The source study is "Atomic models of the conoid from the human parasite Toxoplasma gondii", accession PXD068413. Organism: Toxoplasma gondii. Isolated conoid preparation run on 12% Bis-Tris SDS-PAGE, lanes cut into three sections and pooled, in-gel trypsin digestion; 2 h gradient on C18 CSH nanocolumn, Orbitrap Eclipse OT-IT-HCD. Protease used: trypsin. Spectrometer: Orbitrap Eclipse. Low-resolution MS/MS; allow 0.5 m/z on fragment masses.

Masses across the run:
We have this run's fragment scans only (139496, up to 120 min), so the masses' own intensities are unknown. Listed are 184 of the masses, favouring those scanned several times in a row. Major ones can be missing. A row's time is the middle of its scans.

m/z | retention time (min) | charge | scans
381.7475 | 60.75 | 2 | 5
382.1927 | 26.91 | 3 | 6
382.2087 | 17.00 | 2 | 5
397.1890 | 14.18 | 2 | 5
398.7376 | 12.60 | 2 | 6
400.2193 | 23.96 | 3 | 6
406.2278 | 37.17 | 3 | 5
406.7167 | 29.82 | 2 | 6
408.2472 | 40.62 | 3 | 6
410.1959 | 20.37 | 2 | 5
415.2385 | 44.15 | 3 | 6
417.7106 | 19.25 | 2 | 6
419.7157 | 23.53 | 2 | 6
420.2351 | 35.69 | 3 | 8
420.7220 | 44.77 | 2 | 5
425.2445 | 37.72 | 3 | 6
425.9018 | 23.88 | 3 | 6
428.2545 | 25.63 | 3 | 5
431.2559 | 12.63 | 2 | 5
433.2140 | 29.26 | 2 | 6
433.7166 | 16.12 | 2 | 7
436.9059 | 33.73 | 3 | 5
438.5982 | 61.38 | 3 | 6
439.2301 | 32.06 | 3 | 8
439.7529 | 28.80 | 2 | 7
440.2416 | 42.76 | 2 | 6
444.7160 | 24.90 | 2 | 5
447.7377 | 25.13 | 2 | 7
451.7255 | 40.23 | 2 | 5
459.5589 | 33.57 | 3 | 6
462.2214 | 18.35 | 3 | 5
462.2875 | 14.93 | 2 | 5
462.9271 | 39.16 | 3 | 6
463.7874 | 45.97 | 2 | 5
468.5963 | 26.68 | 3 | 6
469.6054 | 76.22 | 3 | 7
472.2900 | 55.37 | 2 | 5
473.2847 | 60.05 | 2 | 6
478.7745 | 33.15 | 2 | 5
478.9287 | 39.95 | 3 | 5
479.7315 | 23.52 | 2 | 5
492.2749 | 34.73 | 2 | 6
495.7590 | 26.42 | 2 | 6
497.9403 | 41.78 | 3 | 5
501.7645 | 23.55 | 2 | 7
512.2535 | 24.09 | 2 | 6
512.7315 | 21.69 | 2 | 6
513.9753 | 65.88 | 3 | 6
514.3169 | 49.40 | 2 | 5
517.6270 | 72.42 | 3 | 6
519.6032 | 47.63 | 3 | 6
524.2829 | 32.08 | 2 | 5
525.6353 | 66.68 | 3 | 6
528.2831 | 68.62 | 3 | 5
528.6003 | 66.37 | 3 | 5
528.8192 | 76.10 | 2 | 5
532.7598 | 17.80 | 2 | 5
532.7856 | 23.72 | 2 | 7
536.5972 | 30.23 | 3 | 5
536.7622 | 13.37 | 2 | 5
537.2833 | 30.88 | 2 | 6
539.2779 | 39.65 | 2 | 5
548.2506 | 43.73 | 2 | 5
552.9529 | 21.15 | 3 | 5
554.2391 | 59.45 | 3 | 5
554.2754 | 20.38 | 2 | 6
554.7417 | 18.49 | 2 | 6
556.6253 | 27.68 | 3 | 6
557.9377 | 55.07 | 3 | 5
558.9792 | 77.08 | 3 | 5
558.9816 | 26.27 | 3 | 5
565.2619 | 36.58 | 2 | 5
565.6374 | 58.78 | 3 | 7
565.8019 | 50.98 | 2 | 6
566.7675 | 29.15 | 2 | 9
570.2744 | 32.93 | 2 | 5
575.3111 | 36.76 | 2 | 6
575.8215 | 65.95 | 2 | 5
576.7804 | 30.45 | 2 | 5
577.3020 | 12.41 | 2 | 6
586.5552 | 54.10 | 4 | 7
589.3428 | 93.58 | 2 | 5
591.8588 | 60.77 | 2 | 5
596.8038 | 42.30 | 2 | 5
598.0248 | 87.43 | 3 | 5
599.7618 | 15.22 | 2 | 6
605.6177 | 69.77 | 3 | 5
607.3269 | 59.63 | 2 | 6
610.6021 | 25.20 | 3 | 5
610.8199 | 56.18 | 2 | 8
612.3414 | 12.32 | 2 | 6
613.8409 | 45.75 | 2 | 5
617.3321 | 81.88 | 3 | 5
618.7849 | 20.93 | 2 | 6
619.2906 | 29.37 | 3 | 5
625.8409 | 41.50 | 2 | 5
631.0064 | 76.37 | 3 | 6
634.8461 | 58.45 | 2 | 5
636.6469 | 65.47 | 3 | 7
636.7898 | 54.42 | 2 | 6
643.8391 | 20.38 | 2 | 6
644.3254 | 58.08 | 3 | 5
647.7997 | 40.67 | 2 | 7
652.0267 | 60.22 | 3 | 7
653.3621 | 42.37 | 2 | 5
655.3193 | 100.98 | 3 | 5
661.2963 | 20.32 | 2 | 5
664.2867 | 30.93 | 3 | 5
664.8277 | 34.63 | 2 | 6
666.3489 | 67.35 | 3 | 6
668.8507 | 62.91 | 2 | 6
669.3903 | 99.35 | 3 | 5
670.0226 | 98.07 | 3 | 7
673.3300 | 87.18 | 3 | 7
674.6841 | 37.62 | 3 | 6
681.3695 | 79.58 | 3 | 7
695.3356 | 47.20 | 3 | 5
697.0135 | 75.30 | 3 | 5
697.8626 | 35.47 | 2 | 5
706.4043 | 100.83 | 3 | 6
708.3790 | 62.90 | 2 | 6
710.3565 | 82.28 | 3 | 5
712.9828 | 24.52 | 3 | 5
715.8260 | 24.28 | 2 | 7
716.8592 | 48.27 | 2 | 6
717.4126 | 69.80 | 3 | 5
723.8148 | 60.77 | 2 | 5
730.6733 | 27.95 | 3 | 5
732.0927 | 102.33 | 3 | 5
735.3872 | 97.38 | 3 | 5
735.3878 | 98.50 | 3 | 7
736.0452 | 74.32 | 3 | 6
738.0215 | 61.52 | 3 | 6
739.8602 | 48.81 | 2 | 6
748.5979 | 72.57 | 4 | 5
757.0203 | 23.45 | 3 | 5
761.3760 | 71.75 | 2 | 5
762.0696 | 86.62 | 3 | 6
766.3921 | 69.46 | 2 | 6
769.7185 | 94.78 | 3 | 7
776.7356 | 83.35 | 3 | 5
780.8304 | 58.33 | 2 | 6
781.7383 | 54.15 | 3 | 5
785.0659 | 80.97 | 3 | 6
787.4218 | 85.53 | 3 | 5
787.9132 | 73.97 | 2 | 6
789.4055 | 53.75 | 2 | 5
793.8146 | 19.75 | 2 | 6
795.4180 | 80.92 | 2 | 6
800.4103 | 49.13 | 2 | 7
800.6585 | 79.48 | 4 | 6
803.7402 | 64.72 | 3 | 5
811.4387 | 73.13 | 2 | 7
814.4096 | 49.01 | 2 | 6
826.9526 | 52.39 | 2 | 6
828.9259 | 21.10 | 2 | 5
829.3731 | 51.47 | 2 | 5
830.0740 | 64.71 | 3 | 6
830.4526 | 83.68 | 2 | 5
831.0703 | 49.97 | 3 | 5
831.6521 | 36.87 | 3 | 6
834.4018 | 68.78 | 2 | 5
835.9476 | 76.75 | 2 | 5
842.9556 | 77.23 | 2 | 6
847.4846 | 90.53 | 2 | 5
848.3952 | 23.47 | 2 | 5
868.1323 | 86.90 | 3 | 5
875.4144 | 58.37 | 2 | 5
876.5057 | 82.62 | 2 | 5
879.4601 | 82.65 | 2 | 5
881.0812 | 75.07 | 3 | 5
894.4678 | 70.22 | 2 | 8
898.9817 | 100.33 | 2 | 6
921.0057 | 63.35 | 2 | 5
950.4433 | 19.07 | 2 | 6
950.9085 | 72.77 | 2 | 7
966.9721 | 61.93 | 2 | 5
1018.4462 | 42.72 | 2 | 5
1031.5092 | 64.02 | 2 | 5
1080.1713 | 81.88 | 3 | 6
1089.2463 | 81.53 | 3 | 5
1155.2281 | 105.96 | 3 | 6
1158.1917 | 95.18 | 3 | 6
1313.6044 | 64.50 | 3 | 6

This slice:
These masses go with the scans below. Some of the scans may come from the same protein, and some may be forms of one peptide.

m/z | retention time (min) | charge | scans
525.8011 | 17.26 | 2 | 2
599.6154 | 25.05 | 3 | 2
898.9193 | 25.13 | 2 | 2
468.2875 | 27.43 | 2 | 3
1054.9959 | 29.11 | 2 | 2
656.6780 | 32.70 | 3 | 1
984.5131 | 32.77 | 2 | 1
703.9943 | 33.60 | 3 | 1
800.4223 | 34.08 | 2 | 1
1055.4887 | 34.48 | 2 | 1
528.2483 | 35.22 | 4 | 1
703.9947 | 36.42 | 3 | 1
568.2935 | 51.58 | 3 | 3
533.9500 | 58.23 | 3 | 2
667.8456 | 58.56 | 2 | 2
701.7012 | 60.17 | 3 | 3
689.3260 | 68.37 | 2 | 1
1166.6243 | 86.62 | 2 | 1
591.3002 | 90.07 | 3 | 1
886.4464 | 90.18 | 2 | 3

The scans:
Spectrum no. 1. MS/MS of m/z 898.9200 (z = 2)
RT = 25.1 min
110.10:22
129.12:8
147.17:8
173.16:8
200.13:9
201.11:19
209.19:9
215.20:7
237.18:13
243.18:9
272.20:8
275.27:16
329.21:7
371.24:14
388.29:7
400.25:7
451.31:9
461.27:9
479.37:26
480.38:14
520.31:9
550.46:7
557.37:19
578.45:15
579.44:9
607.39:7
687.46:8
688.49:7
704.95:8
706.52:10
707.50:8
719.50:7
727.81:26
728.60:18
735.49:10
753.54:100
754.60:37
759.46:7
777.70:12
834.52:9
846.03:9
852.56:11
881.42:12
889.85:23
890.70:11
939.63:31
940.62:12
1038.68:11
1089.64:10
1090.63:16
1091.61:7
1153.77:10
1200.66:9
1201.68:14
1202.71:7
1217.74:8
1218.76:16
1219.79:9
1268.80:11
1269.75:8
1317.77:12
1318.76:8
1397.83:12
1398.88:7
Rank 1: AEAQEDDVSVPVGEHSK, 0.99
From: Transmembrane protein (TGME49_255410, A0A125YKX2)
Identified fragments:
imm(H): 110.10
y1-H2O: 129.12
y1: 147.17
a2: 173.16
b2: 201.11
b3: 272.20
y3: 371.24
b4: 400.25
y5: 557.37
y7-H2O: 735.49
y7: 753.54
y7+i: 754.60
b7: 759.46
y8-H2O: 834.52
y8: 852.56
precursor-H2O(2+): 889.85
y9: 939.63
y9+i: 940.62
y10: 1038.68
y11: 1153.77
y12: 1268.80
y13: 1397.83
y13+i: 1398.88

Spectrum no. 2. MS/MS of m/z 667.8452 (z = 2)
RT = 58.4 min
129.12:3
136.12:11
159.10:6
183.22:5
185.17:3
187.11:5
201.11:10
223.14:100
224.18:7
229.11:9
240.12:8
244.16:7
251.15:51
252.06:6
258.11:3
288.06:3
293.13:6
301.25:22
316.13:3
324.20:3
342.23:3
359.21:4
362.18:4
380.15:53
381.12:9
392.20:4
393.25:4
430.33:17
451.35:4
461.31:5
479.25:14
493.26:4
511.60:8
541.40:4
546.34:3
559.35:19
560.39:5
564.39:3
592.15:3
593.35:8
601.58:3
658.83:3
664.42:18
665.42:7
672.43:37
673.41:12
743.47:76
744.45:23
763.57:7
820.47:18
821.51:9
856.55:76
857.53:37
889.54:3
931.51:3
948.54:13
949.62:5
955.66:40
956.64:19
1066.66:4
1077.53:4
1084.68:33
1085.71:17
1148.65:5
Rank 1: SYEVLAIEEGPK, 0.99
From: Uncharacterized protein (TGME49_308860, A0A125YYN9)
Identified fragments:
y1-H2O: 129.12
imm(Y): 136.12
a2: 223.14
y2: 244.16
b2: 251.15
y3: 301.25
b3-H2O: 362.18
b3: 380.15
b3+i: 381.12
y4: 430.33
a4: 451.35
b4-H2O: 461.31
b4: 479.25
y5-H2O: 541.40
y5: 559.35
y5+i: 560.39
a5: 564.39
y6: 672.43
y6+i: 673.41
y7: 743.47
y7+i: 744.45
y8: 856.55
y8+i: 857.53
y9: 955.66
y9+i: 956.64
y10-H2O: 1066.66
y10: 1084.68
y10+i: 1085.71

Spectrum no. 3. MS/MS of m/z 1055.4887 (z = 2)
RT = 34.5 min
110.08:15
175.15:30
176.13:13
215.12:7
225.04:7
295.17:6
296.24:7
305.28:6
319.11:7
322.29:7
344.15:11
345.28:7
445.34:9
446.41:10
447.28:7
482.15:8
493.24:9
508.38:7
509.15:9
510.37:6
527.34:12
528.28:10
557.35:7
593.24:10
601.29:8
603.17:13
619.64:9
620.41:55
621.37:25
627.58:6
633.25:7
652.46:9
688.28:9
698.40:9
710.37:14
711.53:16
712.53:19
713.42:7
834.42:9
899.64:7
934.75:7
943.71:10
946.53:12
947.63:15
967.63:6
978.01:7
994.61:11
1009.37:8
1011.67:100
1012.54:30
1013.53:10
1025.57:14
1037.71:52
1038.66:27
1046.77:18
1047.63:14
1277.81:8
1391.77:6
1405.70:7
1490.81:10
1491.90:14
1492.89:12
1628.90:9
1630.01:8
Rank 1: HSAAN[Deamidated]HSQQSDLNVPGFSGR, 0.90
From: Uncharacterized protein (TGME49_308860, A0A125YYN9)
Identified fragments:
y1: 175.15
y2-NH3: 215.12
b2: 225.04
b3: 296.24
y3: 319.11
b5: 482.15
b6-H2O: 601.29
y6: 620.41
y6+i: 621.37
b7-H2O: 688.28
b8: 834.42
y18(2+): 943.71
y9: 946.53
y19-H2O(2+): 978.01
precursor-H2O(2+): 1046.77
b12: 1277.81
b13: 1391.77
b14: 1490.81
y14: 1491.90
y14+i: 1492.89
y15: 1628.90
y15+i: 1630.01

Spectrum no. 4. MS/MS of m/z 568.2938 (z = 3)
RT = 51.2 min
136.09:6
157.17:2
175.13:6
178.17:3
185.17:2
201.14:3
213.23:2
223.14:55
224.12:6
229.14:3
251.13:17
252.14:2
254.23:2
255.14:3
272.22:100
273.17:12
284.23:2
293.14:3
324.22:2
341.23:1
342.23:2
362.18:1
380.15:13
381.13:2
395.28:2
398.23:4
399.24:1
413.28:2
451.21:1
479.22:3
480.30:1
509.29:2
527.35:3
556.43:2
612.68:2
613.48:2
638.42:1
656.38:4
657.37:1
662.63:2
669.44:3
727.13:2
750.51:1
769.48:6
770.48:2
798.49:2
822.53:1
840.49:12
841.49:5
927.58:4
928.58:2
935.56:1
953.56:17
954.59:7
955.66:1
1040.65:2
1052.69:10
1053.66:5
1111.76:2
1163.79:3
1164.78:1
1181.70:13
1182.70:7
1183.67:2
Compared with scan 2, the neutral mass is about 368.18 Da heavier. The peaks in common include that scan's b2, b3 and b4. Moved by the same mass: that scan's y3 to 669.44 (y6 here), y4 to 798.49 (y7 here), y5 to 927.58 (y8 here), y6 to 1040.65 (y9 here).
Rank 1: SYEVLAIEEGPKDPR, 0.99
From: Uncharacterized protein (TGME49_308860, A0A125YYN9)
Identified fragments:
imm(Y): 136.09
y1: 175.13
a2: 223.14
b2: 251.13
y2-NH3: 255.14
y2: 272.22
b3: 380.15
b3+i: 381.13
b4: 479.22
y10(2+): 556.43
y6: 669.44
y13(2+): 727.13
y7: 798.49
y8: 927.58
y8+i: 928.58
y9: 1040.65

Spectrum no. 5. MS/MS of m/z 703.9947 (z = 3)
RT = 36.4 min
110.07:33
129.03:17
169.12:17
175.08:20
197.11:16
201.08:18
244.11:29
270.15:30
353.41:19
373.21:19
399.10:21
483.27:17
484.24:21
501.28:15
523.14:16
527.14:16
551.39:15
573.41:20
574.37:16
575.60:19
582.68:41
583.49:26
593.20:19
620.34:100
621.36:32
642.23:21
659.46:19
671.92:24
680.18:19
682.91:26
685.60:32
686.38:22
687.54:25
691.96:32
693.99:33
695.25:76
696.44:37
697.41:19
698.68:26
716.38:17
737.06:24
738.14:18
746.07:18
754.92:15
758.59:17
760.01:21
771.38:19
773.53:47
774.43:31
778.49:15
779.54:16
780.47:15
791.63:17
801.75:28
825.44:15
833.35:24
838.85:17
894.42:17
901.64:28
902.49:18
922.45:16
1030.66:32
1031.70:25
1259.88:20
Rank 1: HSAAN[Deamidated]HSQQSDLNVPGFSGR, 0.10; alternatively HSAANHSQQ[Deamidated]SDLNVPGFSGR, 0.10; alternatively HSAANHSQ[Deamidated]QSDLNVPGFSGR, 0.10; alternatively other, 0.70
Localization is not certain.
From: Uncharacterized protein (TGME49_308860, A0A125YYN9), if the peptide is right
Identified fragments (first sequence):
imm(H): 110.07
y1: 175.08
a2: 197.11
y5: 523.14
b11(2+): 582.68
y6: 620.34
y6+i: 621.36
b13-H2O(2+): 687.54
y13-H2O(2+): 693.99
b14(2+): 746.07
y8: 833.35

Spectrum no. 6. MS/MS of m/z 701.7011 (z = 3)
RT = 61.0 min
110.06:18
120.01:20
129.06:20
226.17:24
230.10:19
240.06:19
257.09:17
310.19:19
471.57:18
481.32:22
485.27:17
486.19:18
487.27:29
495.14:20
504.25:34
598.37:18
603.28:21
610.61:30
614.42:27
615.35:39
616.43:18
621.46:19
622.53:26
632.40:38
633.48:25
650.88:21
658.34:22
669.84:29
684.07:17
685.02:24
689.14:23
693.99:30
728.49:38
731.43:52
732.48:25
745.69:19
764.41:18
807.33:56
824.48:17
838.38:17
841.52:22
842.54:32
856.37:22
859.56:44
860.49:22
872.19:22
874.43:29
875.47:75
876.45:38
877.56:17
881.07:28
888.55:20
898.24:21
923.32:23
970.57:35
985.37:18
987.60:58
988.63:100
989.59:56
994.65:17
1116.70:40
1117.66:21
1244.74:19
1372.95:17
Rank 1: no reliable match

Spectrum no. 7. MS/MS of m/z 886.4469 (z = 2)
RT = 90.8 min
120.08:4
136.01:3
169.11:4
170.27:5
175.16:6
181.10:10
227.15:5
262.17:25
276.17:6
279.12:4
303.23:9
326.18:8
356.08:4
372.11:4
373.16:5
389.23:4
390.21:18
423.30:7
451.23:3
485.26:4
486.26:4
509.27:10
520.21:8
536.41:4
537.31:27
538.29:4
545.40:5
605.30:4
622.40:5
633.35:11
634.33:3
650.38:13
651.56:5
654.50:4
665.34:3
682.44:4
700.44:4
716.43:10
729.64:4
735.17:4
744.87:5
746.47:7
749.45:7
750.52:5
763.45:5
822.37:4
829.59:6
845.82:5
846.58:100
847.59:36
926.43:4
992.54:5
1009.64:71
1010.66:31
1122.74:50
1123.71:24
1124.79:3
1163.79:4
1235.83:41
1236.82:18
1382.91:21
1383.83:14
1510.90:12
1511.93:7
Rank 1: NM[Oxidation]QFLLYPGFLEQR, 0.99
From: a variant or close relative of Uncharacterized protein (TGME49_308860, A0A125YYN9)
Identified fragments:
imm(F): 120.08
y1: 175.16
b2: 262.17
y2: 303.23
b3-H2O: 372.11
b3-NH3: 373.16
b3: 390.21
a4: 509.27
b4-NH3: 520.21
b4: 537.31
b4+i: 538.29
y4: 545.40
a5: 622.40
b5-NH3: 633.35
b5-NH3+i: 634.33
b5: 650.38
b5+i: 651.56
b6-NH3: 746.47
y6: 749.45
b6: 763.45
y7: 846.58
y7+i: 847.59
b7: 926.43
y8-NH3: 992.54
y8: 1009.64
y8+i: 1010.66
y9: 1122.74
y9+i: 1123.71
y10: 1235.83
y10+i: 1236.82
y11: 1382.91
y11+i: 1383.83
y12: 1510.90
y12+i: 1511.93

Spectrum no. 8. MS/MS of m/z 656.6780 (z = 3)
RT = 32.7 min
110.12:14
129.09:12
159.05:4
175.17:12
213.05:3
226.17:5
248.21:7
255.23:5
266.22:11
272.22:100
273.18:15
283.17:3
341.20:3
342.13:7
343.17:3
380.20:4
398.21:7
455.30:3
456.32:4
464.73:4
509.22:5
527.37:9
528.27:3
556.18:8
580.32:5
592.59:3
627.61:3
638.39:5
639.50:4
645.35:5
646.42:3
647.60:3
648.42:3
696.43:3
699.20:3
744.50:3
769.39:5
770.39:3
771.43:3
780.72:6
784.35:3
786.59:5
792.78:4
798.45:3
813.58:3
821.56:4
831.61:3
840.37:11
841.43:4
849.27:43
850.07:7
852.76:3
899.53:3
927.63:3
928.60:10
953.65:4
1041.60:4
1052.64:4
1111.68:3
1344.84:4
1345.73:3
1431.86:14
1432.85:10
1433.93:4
Compared with scan 4, this peptide measures about 265.15 Da heavier. Shared peaks include that scan's y1, y2, y7, y8 and y10(2+). Moved by the same mass: that scan's b3 to 645.35 (b5 here), b4 to 744.50 (b6 here).
Rank 1: HKSYEVLAIEEGPKDPR, 0.98
From: Uncharacterized protein (TGME49_308860, A0A125YYN9)
Identified fragments:
imm(H): 110.12
y1: 175.17
b2-H2O: 248.21
y2-NH3: 255.23
b2: 266.22
y2: 272.22
y10(2+): 556.18
b5: 645.35
b6: 744.50
y7: 798.45
b15(2+): 849.27
y8: 927.63
b8: 928.60
b9: 1041.60
y10: 1111.68

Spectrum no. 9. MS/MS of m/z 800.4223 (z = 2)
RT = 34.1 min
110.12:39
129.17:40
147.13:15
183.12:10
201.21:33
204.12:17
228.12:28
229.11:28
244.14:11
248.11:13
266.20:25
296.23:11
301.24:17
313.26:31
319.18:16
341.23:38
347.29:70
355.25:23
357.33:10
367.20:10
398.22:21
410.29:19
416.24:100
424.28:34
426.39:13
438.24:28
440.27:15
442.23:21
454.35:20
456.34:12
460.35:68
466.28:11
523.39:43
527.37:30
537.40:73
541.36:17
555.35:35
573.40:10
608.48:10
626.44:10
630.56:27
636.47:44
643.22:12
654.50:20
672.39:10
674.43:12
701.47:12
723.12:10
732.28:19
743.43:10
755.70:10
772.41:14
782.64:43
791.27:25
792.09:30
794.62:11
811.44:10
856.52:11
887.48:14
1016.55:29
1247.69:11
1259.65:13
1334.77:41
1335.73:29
Against scan 2, the neutral mass is about 265.15 Da heavier. Recurring here: that scan's y2, y3, y6, y7 and y8.
Rank 1: HKSYEVLAIEEGPK, 0.99
From: Uncharacterized protein (TGME49_308860, A0A125YYN9)
Identified fragments:
y1-H2O: 129.17
y1: 147.13
y2: 244.14
b2-H2O: 248.11
b2: 266.20
y3: 301.24
y5-H2O: 541.36
y6: 672.39
y7: 743.43
precursor-H2O(2+): 791.27
y8: 856.52
y11: 1247.69
y12: 1334.77
y12+i: 1335.73

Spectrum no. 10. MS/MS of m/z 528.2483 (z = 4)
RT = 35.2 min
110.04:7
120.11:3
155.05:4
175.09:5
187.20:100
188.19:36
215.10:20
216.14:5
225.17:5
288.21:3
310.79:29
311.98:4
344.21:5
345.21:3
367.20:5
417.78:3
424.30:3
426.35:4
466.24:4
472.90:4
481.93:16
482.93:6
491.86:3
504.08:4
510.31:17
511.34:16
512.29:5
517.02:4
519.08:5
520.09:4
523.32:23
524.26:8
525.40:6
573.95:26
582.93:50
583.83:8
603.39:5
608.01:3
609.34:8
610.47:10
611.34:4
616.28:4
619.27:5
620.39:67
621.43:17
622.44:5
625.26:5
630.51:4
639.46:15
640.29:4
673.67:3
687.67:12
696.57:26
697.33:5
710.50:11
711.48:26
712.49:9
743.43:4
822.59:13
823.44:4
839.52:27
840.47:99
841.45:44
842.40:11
The same neutral mass as scan 3, in a different charge state. Recurring here: that scan's b2, y1 and y6.
Rank 1: HSAAN[Deamidated]HSQQSDLNVPGFSGR, 0.90
From: Uncharacterized protein (TGME49_308860, A0A125YYN9)
Identified fragments:
imm(F): 120.11
y1: 175.09
y2-NH3: 215.10
b2: 225.17
b4: 367.20
y4: 466.24
b9(2+): 481.93
y5: 523.32
y5+i: 524.26
b11-H2O(2+): 573.95
b11(2+): 582.93
b6: 619.27
y6: 620.39
y6+i: 621.43
b13(2+): 696.57

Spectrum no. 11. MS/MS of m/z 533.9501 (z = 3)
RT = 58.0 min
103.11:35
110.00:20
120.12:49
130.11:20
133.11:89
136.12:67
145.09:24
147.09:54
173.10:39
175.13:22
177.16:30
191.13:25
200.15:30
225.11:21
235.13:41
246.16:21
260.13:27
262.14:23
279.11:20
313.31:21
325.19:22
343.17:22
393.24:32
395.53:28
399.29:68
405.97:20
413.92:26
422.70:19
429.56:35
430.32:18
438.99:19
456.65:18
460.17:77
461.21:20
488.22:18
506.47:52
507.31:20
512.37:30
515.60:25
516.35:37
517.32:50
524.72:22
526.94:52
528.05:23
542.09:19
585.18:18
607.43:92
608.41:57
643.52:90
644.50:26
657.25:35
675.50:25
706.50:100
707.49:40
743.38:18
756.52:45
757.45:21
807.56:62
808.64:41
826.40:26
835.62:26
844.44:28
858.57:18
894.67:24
Rank 1: unknown

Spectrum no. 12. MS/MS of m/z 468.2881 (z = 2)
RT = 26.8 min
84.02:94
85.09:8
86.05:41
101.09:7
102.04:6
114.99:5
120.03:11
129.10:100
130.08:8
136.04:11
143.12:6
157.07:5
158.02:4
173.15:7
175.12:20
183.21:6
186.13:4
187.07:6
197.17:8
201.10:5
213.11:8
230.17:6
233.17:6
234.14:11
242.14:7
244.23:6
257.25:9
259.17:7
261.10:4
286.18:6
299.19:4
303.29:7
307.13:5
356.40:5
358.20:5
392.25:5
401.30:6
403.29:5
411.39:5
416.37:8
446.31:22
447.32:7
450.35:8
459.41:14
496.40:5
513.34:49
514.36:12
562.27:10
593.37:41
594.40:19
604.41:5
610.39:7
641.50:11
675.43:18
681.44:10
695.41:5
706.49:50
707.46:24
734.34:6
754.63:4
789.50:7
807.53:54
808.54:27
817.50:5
Rank 1: KTIFGITR, 0.99
From: Uncharacterized protein (TGME49_308860, A0A125YYN9)
Identified fragments:
imm(L/I): 86.05
a1: 101.09
imm(F): 120.03
y1-H2O: 157.07
y1: 175.12
b2-NH3: 213.11
b2: 230.17
y2-NH3: 259.17
y4: 446.31
y4+i: 447.32
precursor-H2O(2+): 459.41
y5: 593.37
y5+i: 594.40
y6: 706.49
y6+i: 707.46
y7-H2O: 789.50
y7: 807.53
y7+i: 808.54

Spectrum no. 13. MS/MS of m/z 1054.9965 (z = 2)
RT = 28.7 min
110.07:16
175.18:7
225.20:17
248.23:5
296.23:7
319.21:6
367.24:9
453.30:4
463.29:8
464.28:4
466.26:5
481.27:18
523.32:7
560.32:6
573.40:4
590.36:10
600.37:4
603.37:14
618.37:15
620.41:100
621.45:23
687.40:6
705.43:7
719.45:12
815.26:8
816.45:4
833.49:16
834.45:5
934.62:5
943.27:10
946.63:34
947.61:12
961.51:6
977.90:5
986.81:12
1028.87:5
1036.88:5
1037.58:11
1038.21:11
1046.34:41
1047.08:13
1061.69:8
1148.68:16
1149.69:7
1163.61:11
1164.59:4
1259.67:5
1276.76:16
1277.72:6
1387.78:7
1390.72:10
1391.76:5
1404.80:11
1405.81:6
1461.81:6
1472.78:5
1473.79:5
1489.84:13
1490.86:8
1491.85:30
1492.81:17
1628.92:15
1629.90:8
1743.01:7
Relative to scan 3, the neutral mass is about 0.98 Da lighter. Recurring here: scan 3's b3, y1, y3, y6, y9, y14, y15 and y18(2+).
Rank 1: HSAANHSQQSDLNVPGFSGR, 0.99
From: Uncharacterized protein (TGME49_308860, A0A125YYN9)
Identified fragments:
y1: 175.18
b2: 225.20
b3: 296.23
y3: 319.21
b4: 367.24
a5: 453.30
b5-H2O: 463.29
y4: 466.26
b5: 481.27
y5: 523.32
a6: 590.36
b6-H2O: 600.37
y6-NH3: 603.37
b6: 618.37
y6: 620.41
y6+i: 621.45
b7-H2O: 687.40
b7: 705.43
y7: 719.45
y15(2+): 815.26
b8 or y8: 833.49
y18(2+): 943.27
y9: 946.63
y9+i: 947.61
b9: 961.51
y19(2+): 986.81
precursor-H2O(2+): 1046.34
y10: 1061.69
y11: 1148.68
y11+i: 1149.69
b11: 1163.61
b11+i: 1164.59
y12: 1276.76
y12+i: 1277.72
y13-NH3: 1387.78
b13: 1390.72
b13+i: 1391.76
y13: 1404.80
y13+i: 1405.81
a14: 1461.81
b14-NH3: 1472.78
b14: 1489.84
b14+i: 1490.86
y14: 1491.85
y14+i: 1492.81
y15: 1628.92
y15+i: 1629.90
y16: 1743.01

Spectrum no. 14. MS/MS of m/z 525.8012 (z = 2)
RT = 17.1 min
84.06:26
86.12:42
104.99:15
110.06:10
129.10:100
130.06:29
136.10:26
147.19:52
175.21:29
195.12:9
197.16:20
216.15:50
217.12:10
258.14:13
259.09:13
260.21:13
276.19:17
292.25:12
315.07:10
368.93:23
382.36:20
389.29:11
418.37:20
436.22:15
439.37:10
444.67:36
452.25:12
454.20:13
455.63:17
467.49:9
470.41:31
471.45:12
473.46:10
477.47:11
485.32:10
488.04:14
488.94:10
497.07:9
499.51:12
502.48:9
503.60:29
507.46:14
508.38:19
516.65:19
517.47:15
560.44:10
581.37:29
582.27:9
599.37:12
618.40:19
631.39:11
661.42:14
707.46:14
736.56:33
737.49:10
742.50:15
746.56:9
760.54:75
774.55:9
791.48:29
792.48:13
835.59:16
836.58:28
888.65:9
Rank 1: SQVHEPLIK, 0.99
From: Transmembrane protein (TGME49_255410, A0A125YKX2)
Identified fragments:
imm(L/I): 86.12
imm(H): 110.06
y1-H2O: 129.10
y1: 147.19
b2: 216.15
y2: 260.21
y6(2+): 368.93
y7(2+): 418.37
b4: 452.25
y4: 470.41
y4+i: 471.45
b5: 581.37
b5+i: 582.27
y5: 599.37
y6: 736.56
y6+i: 737.49
b7: 791.48
b7+i: 792.48
y7: 835.59

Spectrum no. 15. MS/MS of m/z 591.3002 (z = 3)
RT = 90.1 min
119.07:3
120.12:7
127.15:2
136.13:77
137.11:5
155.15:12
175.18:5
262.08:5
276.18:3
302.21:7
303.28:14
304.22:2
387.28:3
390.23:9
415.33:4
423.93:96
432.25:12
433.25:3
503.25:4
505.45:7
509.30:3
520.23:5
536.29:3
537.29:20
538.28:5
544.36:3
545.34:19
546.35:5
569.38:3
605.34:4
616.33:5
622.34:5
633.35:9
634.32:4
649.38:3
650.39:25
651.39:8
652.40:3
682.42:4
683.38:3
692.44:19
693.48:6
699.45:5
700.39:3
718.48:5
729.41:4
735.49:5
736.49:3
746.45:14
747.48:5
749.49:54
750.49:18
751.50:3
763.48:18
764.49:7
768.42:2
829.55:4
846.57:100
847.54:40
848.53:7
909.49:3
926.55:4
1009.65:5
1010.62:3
Same neutral mass as scan 7, at another charge. The peaks in common include scan 7's b6, b7, y1, y2, y4, y6, y7 and y8.
Rank 1: NM[Oxidation]QFLLYPGFLEQR, 0.99
From: a variant or close relative of Uncharacterized protein (TGME49_308860, A0A125YYN9)
Identified fragments:
imm(F): 120.12
imm(Y): 136.13
y1: 175.18
b2: 262.08
y2: 303.28
b3: 390.23
y7(2+): 423.93
y3: 432.25
y3+i: 433.25
y8(2+): 505.45
b4-NH3: 520.23
b4: 537.29
b4+i: 538.28
y4: 545.34
y4+i: 546.35
b5-NH3: 633.35
b5-NH3+i: 634.32
b5: 650.39
b5+i: 651.39
y5: 692.44
y5+i: 693.48
b6-NH3: 746.45
b6-NH3+i: 747.48
y6: 749.49
y6+i: 750.49
b6: 763.48
b6+i: 764.49
y7: 846.57
y7+i: 847.54
b7-NH3: 909.49
b7: 926.55
y8: 1009.65
y8+i: 1010.62

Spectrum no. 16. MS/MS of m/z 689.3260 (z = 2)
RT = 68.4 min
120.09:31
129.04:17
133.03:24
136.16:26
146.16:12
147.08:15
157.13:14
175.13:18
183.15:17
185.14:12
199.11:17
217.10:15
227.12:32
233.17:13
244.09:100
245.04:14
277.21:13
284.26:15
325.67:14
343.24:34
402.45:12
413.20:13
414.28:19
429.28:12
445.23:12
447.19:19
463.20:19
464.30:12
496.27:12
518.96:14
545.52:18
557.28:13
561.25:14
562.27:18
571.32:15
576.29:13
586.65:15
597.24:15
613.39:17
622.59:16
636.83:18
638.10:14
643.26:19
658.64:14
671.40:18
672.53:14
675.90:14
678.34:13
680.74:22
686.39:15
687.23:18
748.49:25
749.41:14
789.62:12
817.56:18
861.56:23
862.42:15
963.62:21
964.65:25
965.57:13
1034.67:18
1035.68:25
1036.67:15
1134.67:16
Rank 1: no reliable match

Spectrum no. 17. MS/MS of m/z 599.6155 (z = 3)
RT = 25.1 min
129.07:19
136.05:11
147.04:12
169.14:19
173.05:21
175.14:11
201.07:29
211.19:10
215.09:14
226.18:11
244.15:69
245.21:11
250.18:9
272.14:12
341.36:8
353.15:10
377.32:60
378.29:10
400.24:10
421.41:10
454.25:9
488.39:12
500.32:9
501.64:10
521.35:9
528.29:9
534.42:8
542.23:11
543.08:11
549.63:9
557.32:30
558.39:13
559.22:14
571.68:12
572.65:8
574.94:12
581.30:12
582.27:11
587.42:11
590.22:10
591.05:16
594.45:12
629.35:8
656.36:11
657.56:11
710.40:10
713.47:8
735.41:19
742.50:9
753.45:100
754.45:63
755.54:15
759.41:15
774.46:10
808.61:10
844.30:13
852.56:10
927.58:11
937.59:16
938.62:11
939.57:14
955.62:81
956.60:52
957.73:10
The same neutral mass as scan 1, in a different charge state and at about the same time. The peaks in common include that scan's b3, b4, b7, y1, y5, y7, y8 and y9.
Rank 1: AEAQEDDVSVPVGEHSK, 0.99
From: Transmembrane protein (TGME49_255410, A0A125YKX2)
Identified fragments:
y1: 147.04
b2: 201.07
a3: 244.15
b3: 272.14
y7(2+): 377.32
b4: 400.24
y4: 500.32
y5: 557.32
y5+i: 558.39
y6: 656.36
y7-H2O: 735.41
y7: 753.45
y7+i: 754.45
b7: 759.41
y8: 852.56
y9: 939.57

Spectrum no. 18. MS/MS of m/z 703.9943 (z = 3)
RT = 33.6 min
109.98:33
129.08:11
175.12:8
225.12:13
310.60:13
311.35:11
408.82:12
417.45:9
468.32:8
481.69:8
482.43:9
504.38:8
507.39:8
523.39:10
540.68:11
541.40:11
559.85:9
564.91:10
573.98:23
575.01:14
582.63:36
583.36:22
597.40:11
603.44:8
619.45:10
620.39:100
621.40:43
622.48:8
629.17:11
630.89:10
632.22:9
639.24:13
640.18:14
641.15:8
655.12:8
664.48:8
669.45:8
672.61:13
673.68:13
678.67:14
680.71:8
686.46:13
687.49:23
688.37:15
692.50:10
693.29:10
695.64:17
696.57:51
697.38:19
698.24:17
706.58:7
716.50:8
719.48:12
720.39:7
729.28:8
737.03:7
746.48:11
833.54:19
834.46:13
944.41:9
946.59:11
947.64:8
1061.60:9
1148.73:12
The same neutral mass as scan 3, in a different charge state. The peaks in common include that scan's b2, y1, y6 and y9.
Rank 1: HSAAN[Deamidated]HSQQSDLNVPGFSGR, 0.95
From: Uncharacterized protein (TGME49_308860, A0A125YYN9)
Identified fragments:
imm(H): 109.98
y1: 175.12
b2: 225.12
y8(2+): 417.45
b9(2+): 481.69
y5: 523.39
b11-H2O(2+): 573.98
y6-NH3: 603.44
b6: 619.45
y6: 620.39
y6+i: 621.40
y12(2+) or b12(2+): 639.24
b13-H2O(2+): 687.49
b13(2+): 696.57
y7: 719.48
y7+i: 720.39
b14-H2O(2+): 737.03
y8: 833.54
b9-H2O: 944.41
y9: 946.59
y9+i: 947.64
y10: 1061.60
y11: 1148.73

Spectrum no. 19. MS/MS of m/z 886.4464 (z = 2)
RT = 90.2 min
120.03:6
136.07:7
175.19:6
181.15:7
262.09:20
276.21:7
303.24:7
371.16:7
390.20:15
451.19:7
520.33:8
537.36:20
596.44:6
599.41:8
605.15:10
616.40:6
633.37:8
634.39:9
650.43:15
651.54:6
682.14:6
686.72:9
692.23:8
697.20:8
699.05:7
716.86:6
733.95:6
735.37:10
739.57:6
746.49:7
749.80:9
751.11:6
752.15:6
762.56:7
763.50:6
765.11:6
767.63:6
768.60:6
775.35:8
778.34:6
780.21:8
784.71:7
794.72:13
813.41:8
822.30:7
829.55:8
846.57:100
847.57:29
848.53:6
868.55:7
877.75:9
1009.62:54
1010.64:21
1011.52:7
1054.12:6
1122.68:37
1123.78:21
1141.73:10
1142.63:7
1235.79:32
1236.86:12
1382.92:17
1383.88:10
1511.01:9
The same neutral mass as scan 15, at another charge and at about the same time. Recurring here: that scan's b3, b4, b5, b6, y1, y2, y7 and y8.
Rank 1: NM[Oxidation]QFLLYPGFLEQR, 0.99
From: a variant or close relative of Uncharacterized protein (TGME49_308860, A0A125YYN9)
Identified fragments:
imm(Y): 136.07
y1: 175.19
b2: 262.09
y2: 303.24
b3: 390.20
b4-NH3: 520.33
b4: 537.36
b5-NH3: 633.37
b5: 650.43
b5+i: 651.54
y11(2+): 692.23
b6-NH3: 746.49
b6: 763.50
y7-NH3 or y13(2+): 829.55
y7: 846.57
y7+i: 847.57
precursor-H2O(2+): 877.75
y8: 1009.62
y8+i: 1010.64
y9: 1122.68
y9+i: 1123.78
y10: 1235.79
y10+i: 1236.86
y11: 1382.92
y11+i: 1383.88
y12: 1511.01

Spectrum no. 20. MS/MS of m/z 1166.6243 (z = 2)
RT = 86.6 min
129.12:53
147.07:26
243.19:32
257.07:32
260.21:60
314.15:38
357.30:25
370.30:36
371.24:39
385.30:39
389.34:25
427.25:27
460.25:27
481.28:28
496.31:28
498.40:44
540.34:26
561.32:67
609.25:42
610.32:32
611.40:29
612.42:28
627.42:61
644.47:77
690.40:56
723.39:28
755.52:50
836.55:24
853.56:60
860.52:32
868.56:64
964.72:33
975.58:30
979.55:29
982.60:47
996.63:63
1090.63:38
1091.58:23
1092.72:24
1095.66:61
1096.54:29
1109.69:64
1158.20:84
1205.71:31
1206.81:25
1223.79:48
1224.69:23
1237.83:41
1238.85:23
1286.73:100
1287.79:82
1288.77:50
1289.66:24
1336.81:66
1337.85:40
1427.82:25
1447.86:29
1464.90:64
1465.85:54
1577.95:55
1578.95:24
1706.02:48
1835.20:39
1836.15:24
Rank 1: KNAALEQLQLQLEYETAELK, 0.99
From: Uncharacterized protein (TGME49_308860, A0A125YYN9)
Identified fragments:
y1-H2O: 129.12
y1: 147.07
b2: 243.19
y2: 260.21
b3: 314.15
a4: 357.30
b4: 385.30
y3: 389.34
y4: 460.25
b5-NH3: 481.28
b5: 498.40
y5: 561.32
b6: 627.42
y6: 690.40
b7: 755.52
y7-NH3: 836.55
y7: 853.56
b8: 868.56
b9-NH3: 979.55
y8: 982.60
b9: 996.63
b10-NH3: 1092.72
y9: 1095.66
y9+i: 1096.54
b10: 1109.69
y10: 1223.79
y10+i: 1224.69
b11: 1237.83
b11+i: 1238.85
y11: 1336.81
y11+i: 1337.85
y12-NH3: 1447.86
y12: 1464.90
y12+i: 1465.85
y13: 1577.95
y13+i: 1578.95
y14: 1706.02
y15: 1835.20
y15+i: 1836.15

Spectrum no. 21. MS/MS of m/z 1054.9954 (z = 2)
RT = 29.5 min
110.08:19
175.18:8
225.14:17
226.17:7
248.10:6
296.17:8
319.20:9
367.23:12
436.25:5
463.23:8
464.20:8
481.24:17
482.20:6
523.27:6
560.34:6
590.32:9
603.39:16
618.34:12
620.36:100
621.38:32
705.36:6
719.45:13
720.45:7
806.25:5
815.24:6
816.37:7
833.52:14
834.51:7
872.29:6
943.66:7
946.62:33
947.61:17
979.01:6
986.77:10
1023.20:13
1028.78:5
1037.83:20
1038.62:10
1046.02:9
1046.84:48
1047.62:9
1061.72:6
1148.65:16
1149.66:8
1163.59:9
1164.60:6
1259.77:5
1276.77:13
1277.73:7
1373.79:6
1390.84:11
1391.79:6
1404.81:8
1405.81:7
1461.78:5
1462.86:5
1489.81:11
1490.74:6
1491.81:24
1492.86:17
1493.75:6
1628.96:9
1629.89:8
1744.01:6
Same precursor as scan 13. The peaks in common include scan 13's y10, y11, y12, y13, y14, y15, y15(2+) and y19(2+).
Rank 1: HSAANHSQQSDLNVPGFSGR, 0.99
From: Uncharacterized protein (TGME49_308860, A0A125YYN9)
Identified fragments:
y1: 175.18
b2: 225.14
b3: 296.17
y3: 319.20
b4: 367.23
b5-H2O: 463.23
b5: 481.24
b5+i: 482.20
y5: 523.27
a6: 590.32
y6-NH3: 603.39
b6: 618.34
y6: 620.36
y6+i: 621.38
b7: 705.36
y7: 719.45
y7+i: 720.45
y15(2+): 815.24
b8-NH3: 816.37
y8 or b8: 833.52
y16(2+): 872.29
y9: 946.62
y9+i: 947.61
y19(2+): 986.77
precursor-H2O(2+): 1046.02
y10: 1061.72
y11: 1148.65
y11+i: 1149.66
b11: 1163.59
b11+i: 1164.60
y12: 1276.77
y12+i: 1277.73
b13-NH3: 1373.79
b13: 1390.84
b13+i: 1391.79
y13: 1404.81
y13+i: 1405.81
a14: 1461.78
b14: 1489.81
b14+i: 1490.74
y14: 1491.81
y14+i: 1492.86
y15: 1628.96
y15+i: 1629.89

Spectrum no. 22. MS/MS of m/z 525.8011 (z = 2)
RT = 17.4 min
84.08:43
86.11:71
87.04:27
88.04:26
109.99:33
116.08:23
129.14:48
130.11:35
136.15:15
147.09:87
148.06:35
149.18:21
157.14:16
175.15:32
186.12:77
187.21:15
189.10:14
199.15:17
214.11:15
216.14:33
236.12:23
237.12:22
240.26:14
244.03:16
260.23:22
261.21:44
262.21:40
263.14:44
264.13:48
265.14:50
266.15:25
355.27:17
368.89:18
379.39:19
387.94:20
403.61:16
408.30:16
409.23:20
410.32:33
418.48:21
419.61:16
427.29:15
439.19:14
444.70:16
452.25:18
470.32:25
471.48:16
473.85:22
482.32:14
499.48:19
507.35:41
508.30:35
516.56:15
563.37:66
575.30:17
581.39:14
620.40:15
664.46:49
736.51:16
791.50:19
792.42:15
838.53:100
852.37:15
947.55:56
Same precursor as scan 14 and at about the same time. Recurring here: that scan's b4, b7, y1, y2, y4, y6, y6(2+) and y7(2+).
Rank 1: SQVHEPLIK, 0.99
From: Transmembrane protein (TGME49_255410, A0A125YKX2)
Identified fragments:
imm(L/I): 86.11
imm(H): 109.99
y1-H2O: 129.14
y1: 147.09
b2-NH3: 199.15
b2: 216.14
y2: 260.23
y3-H2O: 355.27
y6(2+): 368.89
y7(2+): 418.48
b4: 452.25
y4: 470.32
y8(2+): 482.32
b5 or y5-H2O: 581.39
y6: 736.51
b7: 791.50

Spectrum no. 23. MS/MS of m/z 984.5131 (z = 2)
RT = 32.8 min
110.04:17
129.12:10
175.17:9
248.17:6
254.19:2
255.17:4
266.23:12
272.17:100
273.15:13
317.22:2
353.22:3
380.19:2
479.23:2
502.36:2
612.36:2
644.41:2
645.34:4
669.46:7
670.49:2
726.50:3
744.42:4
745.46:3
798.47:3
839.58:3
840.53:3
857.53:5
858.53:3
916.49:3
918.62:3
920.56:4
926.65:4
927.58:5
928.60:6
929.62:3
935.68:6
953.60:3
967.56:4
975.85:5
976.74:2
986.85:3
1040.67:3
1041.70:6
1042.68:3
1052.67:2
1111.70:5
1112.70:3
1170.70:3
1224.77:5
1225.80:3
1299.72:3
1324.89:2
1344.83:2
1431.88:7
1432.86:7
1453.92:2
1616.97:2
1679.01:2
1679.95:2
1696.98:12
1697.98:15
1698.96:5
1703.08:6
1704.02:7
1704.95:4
The same neutral mass as scan 8, at another charge and at about the same time. The peaks in common include scan 8's b6, b8, b9, y1, y2, y7, y8 and y10.
Rank 1: HKSYEVLAIEEGPKDPR, 0.98
From: Uncharacterized protein (TGME49_308860, A0A125YYN9)
Identified fragments:
y1: 175.17
b2-H2O: 248.17
y2-H2O: 254.19
y2-NH3: 255.17
b2: 266.23
y2: 272.17
b3: 353.22
y5: 612.36
b5: 645.34
y6: 669.46
y6+i: 670.49
b6-H2O: 726.50
b6: 744.42
b6+i: 745.46
y7: 798.47
b7-H2O: 839.58
b7-NH3: 840.53
b7: 857.53
b7+i: 858.53
y8: 927.58
b8: 928.60
b8+i: 929.62
y9: 1040.67
b9: 1041.70
b9+i: 1042.68
y10: 1111.70
y10+i: 1112.70
b10: 1170.70
y11: 1224.77
y11+i: 1225.80
b11: 1299.72
b13: 1453.92
b15-H2O: 1679.01
b15: 1696.98
b15+i: 1697.98
y15: 1703.08
y15+i: 1704.02

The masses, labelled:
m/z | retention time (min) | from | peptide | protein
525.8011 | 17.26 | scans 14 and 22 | SQVHEPLIK | Transmembrane protein (A0A125YKX2)
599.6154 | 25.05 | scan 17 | AEAQEDDVSVPVGEHSK | Transmembrane protein (A0A125YKX2)
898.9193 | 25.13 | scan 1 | AEAQEDDVSVPVGEHSK | Transmembrane protein (A0A125YKX2)
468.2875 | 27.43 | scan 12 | KTIFGITR | Uncharacterized protein (A0A125YYN9)
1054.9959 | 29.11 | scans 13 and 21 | HSAANHSQQSDLNVPGFSGR | Uncharacterized protein (A0A125YYN9)
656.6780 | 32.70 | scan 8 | HKSYEVLAIEEGPKDPR | Uncharacterized protein (A0A125YYN9)
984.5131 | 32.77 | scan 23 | HKSYEVLAIEEGPKDPR | Uncharacterized protein (A0A125YYN9)
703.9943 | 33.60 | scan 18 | HSAAN[Deamidated]HSQQSDLNVPGFSGR | Uncharacterized protein (A0A125YYN9)
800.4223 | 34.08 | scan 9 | HKSYEVLAIEEGPK | Uncharacterized protein (A0A125YYN9)
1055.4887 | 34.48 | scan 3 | HSAAN[Deamidated]HSQQSDLNVPGFSGR | Uncharacterized protein (A0A125YYN9)
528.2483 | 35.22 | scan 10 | HSAAN[Deamidated]HSQQSDLNVPGFSGR | Uncharacterized protein (A0A125YYN9)
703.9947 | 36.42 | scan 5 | HSAAN[Deamidated]HSQQSDLNVPGFSGR (only a guess) | Uncharacterized protein (A0A125YYN9), if the peptide is right
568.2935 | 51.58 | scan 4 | SYEVLAIEEGPKDPR | Uncharacterized protein (A0A125YYN9)
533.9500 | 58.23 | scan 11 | unknown | -
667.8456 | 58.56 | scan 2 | SYEVLAIEEGPK | Uncharacterized protein (A0A125YYN9)
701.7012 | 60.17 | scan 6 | unknown | -
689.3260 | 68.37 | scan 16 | unknown | -
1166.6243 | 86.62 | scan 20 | KNAALEQLQLQLEYETAELK | Uncharacterized protein (A0A125YYN9)
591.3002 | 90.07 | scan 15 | NM[Oxidation]QFLLYPGFLEQR | a variant or close relative of Uncharacterized protein (A0A125YYN9)
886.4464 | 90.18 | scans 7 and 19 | NM[Oxidation]QFLLYPGFLEQR | a variant or close relative of Uncharacterized protein (A0A125YYN9)

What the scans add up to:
- Scans 1, 14, 17 and 22: 2 peptides of Transmembrane protein (TGME49_255410, A0A125YKX2). These scans cover residues 56-81 of its 165 residues.
- Scans 2, 3, 4, 7, 8, 9, 10, 12, 13, 15, 18, 19, 20, 21 and 23: 8 peptides of Uncharacterized protein (TGME49_308860, A0A125YYN9) or of its close relatives. Scan 5 may belong here too.